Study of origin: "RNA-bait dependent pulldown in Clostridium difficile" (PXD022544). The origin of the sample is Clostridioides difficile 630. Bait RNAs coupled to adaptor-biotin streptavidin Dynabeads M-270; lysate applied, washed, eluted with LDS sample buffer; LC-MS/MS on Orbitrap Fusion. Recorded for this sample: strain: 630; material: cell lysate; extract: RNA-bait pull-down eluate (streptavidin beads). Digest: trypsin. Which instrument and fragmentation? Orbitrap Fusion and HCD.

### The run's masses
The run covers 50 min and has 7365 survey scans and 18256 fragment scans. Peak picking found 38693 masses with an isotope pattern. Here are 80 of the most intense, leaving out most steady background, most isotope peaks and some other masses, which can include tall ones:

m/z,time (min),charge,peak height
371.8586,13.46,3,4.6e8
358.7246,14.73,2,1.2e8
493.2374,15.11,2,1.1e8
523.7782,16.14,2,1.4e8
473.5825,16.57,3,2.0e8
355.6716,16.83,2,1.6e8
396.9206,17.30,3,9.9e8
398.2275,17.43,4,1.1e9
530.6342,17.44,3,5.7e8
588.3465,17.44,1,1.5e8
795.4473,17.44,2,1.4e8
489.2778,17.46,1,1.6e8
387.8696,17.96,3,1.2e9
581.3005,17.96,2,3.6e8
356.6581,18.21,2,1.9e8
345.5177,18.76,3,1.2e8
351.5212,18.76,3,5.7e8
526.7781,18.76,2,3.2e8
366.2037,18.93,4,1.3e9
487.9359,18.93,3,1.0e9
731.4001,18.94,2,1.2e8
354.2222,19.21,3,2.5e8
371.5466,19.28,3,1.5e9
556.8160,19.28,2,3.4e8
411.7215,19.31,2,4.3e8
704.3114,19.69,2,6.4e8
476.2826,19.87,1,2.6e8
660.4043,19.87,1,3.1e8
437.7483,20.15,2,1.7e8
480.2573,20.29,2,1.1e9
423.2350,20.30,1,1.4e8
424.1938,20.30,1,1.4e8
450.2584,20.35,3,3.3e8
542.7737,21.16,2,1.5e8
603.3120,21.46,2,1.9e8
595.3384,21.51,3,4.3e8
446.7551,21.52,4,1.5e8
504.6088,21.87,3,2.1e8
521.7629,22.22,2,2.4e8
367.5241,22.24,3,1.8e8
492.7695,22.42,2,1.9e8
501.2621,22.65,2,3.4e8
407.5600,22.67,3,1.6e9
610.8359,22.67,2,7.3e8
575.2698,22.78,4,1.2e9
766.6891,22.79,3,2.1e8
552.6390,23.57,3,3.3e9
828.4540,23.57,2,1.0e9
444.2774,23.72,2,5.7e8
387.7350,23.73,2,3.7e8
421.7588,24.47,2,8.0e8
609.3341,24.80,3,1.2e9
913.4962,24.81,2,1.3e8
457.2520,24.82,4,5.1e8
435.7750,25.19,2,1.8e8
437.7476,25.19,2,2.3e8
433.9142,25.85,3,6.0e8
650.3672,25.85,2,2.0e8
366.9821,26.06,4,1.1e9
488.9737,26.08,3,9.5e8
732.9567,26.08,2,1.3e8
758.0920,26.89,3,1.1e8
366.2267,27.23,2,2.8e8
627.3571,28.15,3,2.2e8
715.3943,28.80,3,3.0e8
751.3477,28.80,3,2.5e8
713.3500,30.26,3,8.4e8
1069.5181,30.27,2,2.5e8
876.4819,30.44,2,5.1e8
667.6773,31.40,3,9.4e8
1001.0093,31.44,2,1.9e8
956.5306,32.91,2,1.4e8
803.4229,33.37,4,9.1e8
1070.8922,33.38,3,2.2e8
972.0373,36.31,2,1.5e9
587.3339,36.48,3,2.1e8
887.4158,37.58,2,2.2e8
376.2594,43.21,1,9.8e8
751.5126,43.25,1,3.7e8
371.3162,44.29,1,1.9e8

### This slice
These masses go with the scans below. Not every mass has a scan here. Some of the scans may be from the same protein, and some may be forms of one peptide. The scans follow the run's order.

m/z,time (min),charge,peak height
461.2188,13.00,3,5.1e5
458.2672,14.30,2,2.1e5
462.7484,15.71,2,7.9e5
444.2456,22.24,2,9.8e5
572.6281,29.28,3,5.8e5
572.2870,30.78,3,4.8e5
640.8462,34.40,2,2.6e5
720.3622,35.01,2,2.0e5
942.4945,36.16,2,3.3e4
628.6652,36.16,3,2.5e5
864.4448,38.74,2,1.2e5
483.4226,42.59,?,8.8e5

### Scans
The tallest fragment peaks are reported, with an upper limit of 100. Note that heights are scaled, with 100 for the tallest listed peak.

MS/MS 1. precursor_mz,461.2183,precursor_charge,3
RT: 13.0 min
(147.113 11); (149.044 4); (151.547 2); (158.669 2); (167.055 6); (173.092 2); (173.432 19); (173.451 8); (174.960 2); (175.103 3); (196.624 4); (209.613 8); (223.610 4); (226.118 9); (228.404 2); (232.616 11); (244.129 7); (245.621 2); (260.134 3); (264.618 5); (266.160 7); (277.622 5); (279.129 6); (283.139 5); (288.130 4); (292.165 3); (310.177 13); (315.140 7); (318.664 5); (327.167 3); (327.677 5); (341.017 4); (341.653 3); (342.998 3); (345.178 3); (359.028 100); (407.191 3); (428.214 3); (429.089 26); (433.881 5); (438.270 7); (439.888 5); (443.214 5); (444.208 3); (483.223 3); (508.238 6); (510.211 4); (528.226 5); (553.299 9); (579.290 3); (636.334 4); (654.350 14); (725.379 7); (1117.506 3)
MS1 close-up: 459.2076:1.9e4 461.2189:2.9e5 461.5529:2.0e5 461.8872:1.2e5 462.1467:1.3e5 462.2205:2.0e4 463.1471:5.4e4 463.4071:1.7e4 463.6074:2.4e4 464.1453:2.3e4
Plausible peptides:
* HKM[+15.9949]DEATDKYK - 99%
Source protein: Anaerobic ribonucleoside triphosphate reductase (nrdD, Q18CJ6)
Interpreted peaks:
147.113,y1+
264.618,b4++
266.160,b2+
292.165,y2-H2O+
310.177,y2+
327.167,int TDK-H2O
327.677,y5++
345.178,int TDK
407.191,int DKY
438.270,y3+
439.888,parent-CH4SO+++
508.238,int TDKY
510.211,b4-H2O+
528.226,b4+
553.299,y4+
636.334,y5-H2O+
654.350,y5+
725.379,y6+

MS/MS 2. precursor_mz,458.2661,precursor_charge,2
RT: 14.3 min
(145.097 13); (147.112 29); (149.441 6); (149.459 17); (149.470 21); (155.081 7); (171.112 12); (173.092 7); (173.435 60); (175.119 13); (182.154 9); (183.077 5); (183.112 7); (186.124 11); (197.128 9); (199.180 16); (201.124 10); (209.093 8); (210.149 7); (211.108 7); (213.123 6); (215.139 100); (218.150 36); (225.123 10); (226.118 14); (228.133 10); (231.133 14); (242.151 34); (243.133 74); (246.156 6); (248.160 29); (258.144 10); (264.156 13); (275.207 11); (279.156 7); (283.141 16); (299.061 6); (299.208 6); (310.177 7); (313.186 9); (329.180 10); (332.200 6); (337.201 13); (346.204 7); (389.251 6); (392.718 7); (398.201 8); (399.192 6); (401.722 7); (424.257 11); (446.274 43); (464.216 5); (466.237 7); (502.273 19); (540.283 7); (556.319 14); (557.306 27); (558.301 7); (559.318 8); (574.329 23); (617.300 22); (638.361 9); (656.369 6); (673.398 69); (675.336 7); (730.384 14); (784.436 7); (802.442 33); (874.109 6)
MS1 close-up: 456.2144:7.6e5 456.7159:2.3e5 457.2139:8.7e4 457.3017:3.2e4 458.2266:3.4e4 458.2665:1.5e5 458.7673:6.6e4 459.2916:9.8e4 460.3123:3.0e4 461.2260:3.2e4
Plausible peptides:
* LEVQGNKK - 99%
Source protein: Anaerobic ribonucleoside triphosphate reductase (nrdD, Q18CJ6)
Interpreted peaks:
147.112,y1+
215.139,a2+
225.123,b2-H2O+
228.133,int VQ
243.133,b2+
275.207,y2+
279.156,y5-NH3++
337.201,y6++
389.251,y3+
392.718,y7-H2O++
401.722,y7++
446.274,y4+
557.306,y5-NH3+
574.329,y5+
656.369,y6-NH3+
673.398,y6+
784.436,y7-H2O+
802.442,y7+

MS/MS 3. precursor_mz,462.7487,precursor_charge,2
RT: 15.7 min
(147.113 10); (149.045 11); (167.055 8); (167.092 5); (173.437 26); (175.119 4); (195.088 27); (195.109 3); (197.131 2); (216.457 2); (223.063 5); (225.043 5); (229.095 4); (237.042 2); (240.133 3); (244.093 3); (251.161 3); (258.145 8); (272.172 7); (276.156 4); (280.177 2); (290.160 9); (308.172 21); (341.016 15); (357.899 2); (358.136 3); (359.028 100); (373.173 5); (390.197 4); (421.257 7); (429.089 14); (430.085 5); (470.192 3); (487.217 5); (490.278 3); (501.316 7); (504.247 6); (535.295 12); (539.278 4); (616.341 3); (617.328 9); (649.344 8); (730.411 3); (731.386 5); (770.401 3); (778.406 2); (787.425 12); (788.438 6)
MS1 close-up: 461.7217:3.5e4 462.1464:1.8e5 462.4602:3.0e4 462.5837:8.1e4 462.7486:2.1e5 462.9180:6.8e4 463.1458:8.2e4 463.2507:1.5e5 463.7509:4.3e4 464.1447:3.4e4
Plausible peptides:
* HGIINNEK - 99%
Source protein: Anaerobic ribonucleoside triphosphate reductase (nrdD, Q18CJ6)
Interpreted peaks:
147.113,y1+
167.092,a2+
195.088,b2+
258.145,y2-H2O+
276.156,y2+
280.177,a3+
290.160,b3-H2O+
308.172,b3+
358.136,int NNE
373.173,y3-NH3+
390.197,y3+
421.257,b4+
487.217,y4-NH3+
504.247,y4+
535.295,b5+
617.328,y5+
649.344,b6+
730.411,y6+
770.401,y7-NH3+
787.425,y7+

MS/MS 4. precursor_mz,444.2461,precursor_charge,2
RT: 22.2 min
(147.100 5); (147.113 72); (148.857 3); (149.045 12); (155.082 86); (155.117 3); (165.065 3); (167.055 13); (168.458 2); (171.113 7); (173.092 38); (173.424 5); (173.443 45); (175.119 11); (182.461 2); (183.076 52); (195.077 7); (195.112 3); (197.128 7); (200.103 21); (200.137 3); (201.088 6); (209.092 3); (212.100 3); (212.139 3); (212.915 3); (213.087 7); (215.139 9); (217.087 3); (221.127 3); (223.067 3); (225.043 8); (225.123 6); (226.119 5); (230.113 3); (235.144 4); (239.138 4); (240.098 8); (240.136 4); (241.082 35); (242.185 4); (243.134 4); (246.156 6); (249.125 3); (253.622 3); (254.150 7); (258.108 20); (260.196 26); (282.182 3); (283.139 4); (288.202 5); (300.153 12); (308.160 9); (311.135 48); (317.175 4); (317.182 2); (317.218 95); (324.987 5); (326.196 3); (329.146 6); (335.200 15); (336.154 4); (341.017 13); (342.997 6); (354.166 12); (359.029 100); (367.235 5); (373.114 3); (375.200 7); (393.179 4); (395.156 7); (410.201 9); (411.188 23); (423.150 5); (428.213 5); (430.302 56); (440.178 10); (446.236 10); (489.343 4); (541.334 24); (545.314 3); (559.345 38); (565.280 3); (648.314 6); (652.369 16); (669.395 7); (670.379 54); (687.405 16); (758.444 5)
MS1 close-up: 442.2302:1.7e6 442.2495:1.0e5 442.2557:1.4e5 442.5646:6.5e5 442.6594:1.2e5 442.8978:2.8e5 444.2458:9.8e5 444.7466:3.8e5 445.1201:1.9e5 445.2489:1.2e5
Plausible peptides:
* EAQELGLK - 99%
Source protein: Anaerobic ribonucleoside triphosphate reductase (nrdD, Q18CJ6)
Interpreted peaks:
147.113,y1+
171.113,int LG
173.092,a2+
183.076,b2-H2O+
200.103,int AQ
201.088,b2+
215.139,int EL-CO
225.123,int EL-H2O
230.113,int QE-CO
240.098,int QE-H2O
242.185,y2-H2O+
243.134,int EL
258.108,int QE
260.196,y2+
300.153,int ELG
311.135,b3-H2O+
317.218,y3+
329.146,b3+
335.200,y6-H2O++
428.213,int QELG
430.302,y4+
440.178,b4-H2O+
541.334,y5-H2O+
559.345,y5+
669.395,y6-H2O+
670.379,y6-NH3+
687.405,y6+
758.444,y7+

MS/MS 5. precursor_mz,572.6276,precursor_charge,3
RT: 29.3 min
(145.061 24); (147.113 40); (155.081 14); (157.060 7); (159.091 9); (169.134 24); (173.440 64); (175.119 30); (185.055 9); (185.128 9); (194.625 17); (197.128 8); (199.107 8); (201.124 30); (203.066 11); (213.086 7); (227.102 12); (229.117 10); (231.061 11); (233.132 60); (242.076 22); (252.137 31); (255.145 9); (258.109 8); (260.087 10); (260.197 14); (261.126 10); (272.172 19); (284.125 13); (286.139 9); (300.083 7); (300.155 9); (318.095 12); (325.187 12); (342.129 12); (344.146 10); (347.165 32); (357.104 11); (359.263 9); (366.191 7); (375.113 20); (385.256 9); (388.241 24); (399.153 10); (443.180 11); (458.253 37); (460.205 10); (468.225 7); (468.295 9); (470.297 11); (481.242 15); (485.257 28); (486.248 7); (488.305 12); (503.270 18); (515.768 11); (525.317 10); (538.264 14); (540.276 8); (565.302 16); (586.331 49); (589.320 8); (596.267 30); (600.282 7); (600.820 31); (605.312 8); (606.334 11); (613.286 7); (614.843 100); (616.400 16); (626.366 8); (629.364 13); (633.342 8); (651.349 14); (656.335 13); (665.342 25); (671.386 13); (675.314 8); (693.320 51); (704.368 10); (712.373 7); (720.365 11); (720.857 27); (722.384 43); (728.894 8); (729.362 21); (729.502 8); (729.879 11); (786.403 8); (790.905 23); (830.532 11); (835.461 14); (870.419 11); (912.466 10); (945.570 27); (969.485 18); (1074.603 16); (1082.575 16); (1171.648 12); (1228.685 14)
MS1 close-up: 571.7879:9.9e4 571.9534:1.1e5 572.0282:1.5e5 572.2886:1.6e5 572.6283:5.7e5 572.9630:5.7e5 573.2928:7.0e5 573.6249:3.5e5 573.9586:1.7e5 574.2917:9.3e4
Plausible peptides:
* GSDDLGPEDTLKEVIK - 99%
Source protein: Anaerobic ribonucleoside triphosphate reductase (nrdD, Q18CJ6)
Interpreted peaks:
145.061,b2+
147.113,y1+
242.076,b3-H2O+
260.087,b3+
260.197,y2+
284.125,int GPE
286.139,int DLG
300.083,int SDD-H2O
318.095,int SDD
342.129,int PED
344.146,int DDL
357.104,b4-H2O+
359.263,y3+
375.113,b4+
399.153,int GPED
443.180,int PEDT
470.297,y4-H2O+
488.305,y4+
586.331,y10++
606.334,y11-NH3++
614.843,y11++
616.400,y5+
671.386,y12++
728.894,y13++
786.403,y14++
830.532,y7+
945.570,y8+
1074.603,y9+
1171.648,y10+
1228.685,y11+
Probably mixed in: DIAHTLALADPNGNYK (3+, m/z 571.63): b2+ 229.117, b3+ 300.155, y4+ 481.242, b5+ 538.264, b6+ 651.349, b7+ 722.384, b8+ 835.461

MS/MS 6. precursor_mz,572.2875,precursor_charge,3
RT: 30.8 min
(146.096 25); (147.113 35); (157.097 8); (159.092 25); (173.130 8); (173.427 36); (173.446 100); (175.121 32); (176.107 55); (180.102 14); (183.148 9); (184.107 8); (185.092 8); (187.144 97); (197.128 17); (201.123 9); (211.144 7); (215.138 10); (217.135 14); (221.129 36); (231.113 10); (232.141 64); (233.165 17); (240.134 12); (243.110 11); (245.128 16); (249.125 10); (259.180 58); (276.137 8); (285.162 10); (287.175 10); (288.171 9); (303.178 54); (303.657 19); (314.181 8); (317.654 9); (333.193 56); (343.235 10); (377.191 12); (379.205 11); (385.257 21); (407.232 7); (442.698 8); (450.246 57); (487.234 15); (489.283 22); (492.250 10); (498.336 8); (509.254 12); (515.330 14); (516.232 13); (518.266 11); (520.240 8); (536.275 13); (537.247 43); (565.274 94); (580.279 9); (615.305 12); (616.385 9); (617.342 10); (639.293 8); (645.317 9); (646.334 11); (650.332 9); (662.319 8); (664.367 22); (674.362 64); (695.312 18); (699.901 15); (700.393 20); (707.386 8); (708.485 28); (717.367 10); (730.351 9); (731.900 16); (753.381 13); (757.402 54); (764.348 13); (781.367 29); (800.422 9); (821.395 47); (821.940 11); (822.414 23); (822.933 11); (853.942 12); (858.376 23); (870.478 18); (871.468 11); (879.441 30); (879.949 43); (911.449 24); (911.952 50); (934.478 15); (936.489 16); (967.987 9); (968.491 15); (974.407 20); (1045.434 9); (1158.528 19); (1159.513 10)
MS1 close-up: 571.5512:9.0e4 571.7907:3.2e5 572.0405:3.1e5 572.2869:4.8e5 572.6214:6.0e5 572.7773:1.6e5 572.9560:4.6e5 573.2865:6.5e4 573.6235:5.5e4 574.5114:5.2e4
Plausible peptides:
* M[+15.9949]KNFPFLM[+15.9949]GQGVWK - 99%
Source protein: Anaerobic ribonucleoside triphosphate reductase (nrdD, Q18CJ6)
Interpreted peaks:
147.113,y1+
159.092,immonium W
276.137,b2+
317.654,b5++
333.193,y2+
489.283,y4+
509.254,a4+
537.247,b4+
617.342,y5+
674.362,y6+
717.367,b6-CH4SO+
757.402,y7-CH4SO+
764.348,b6-NH3+
781.367,b6+
821.395,y7+
870.478,y8-CH4SO+
934.478,y8+

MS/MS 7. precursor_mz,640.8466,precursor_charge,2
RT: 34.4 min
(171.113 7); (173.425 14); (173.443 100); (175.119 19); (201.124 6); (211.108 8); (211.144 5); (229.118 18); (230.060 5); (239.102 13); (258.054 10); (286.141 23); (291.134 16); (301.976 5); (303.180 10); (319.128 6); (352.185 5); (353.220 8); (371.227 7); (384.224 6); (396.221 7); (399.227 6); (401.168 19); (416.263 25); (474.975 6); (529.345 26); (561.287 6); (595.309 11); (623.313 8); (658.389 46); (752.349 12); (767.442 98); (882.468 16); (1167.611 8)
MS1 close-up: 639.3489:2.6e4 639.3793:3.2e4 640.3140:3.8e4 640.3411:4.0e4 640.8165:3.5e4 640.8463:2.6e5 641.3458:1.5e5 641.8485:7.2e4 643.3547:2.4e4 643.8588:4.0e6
Plausible peptides:
* TGTYLSEIAGIR - 60%
* other - 40%
Source protein: Ethanolamine utilization protein EutL (eutL, A0AB74QZH3), if the peptide is right
Interpreted peaks:
175.119,y1+
416.263,y4+
529.345,y5+
595.309,a6+
623.313,b6+
658.389,y6+
752.349,b7+

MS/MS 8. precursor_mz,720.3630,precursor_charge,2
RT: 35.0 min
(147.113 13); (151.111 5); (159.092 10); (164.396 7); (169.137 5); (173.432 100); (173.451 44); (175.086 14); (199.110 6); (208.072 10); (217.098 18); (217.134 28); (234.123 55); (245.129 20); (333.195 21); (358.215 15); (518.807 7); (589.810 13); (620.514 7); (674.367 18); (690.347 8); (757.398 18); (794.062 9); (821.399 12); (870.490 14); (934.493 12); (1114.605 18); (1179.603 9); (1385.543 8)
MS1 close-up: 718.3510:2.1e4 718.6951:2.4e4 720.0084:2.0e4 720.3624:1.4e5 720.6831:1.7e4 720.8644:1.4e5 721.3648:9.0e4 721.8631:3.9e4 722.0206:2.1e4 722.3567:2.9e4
Compared with scan 6, this peptide measures about 275.13 Da lighter. Shared peaks include scan 6's y1+, y2+, y6+, y7+ and y8+.
Plausible peptides:
* NFPFLM[+15.9949]GQGVWK - 90%
Source protein: Anaerobic ribonucleoside triphosphate reductase (nrdD, Q18CJ6)
Interpreted peaks:
147.113,y1+
159.092,immonium W
234.123,a2+
333.195,y2+
358.215,int PFL
589.810,y10++
674.367,y6+
821.399,y7+
870.490,y8-CH4SO+
934.493,y8+

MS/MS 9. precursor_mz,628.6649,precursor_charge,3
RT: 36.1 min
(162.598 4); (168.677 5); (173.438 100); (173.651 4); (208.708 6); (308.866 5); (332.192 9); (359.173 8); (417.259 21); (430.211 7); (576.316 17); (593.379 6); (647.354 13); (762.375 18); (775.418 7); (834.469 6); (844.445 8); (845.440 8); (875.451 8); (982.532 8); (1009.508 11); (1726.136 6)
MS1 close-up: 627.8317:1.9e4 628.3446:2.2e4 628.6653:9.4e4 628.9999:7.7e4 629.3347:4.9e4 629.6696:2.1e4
Plausible peptides:
* RLFPNFSFLDAPFNAK - 90%
Source protein: Anaerobic ribonucleoside triphosphate reductase (nrdD, Q18CJ6)
Interpreted peaks:
332.192,y3+
359.173,int FPN
417.259,b3+
430.211,int APFN
576.316,y5+
647.354,y6+
762.375,y7+
775.418,b6+
844.445,b7-H2O+
845.440,b7-NH3+
875.451,y8+
1009.508,b8+

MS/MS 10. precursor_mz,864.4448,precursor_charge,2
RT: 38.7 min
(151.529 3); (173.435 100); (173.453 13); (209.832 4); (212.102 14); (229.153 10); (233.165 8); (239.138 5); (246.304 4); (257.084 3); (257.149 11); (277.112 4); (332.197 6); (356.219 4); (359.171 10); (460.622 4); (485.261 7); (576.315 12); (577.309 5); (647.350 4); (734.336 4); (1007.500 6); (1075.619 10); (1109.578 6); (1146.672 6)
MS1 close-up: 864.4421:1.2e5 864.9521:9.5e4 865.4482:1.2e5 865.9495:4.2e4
Compared with scan 9, the neutral mass is about 156.10 Da lighter. Shared peaks include scan 9's y3+, y5+ and y6+.
Plausible peptides:
* LFPNFSFLDAPFNAK - 90%
Source protein: Anaerobic ribonucleoside triphosphate reductase (nrdD, Q18CJ6)
Interpreted peaks:
233.165,a2+
332.197,y3+
576.315,y5+
647.350,y6+
1109.578,y10+

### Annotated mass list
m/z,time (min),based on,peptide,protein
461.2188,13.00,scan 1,HKM[+15.9949]DEATDKYK,nrdD
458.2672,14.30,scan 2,LEVQGNKK,nrdD
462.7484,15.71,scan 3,HGIINNEK,nrdD
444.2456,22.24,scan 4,EAQELGLK,nrdD
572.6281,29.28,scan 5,GSDDLGPEDTLKEVIK,nrdD
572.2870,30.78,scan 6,M[+15.9949]KNFPFLM[+15.9949]GQGVWK,nrdD
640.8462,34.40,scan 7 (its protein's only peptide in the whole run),TGTYLSEIAGIR (uncertain),"eutL, if the peptide is right (rests on one peptide)"
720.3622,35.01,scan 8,NFPFLM[+15.9949]GQGVWK,nrdD
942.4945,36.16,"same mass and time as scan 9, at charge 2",RLFPNFSFLDAPFNAK,nrdD
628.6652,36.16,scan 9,RLFPNFSFLDAPFNAK,nrdD
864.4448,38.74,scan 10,LFPNFSFLDAPFNAK,nrdD
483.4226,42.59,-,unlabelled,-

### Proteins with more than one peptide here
- Scans 1, 2, 3, 4, 5, 6, 8, 9 and 10: 9 peptides of Anaerobic ribonucleoside triphosphate reductase (nrdD, Q18CJ6). These scans cover residues 427-442, 492-499, 524-561, 589-596 and 603-613 of its 783 residues.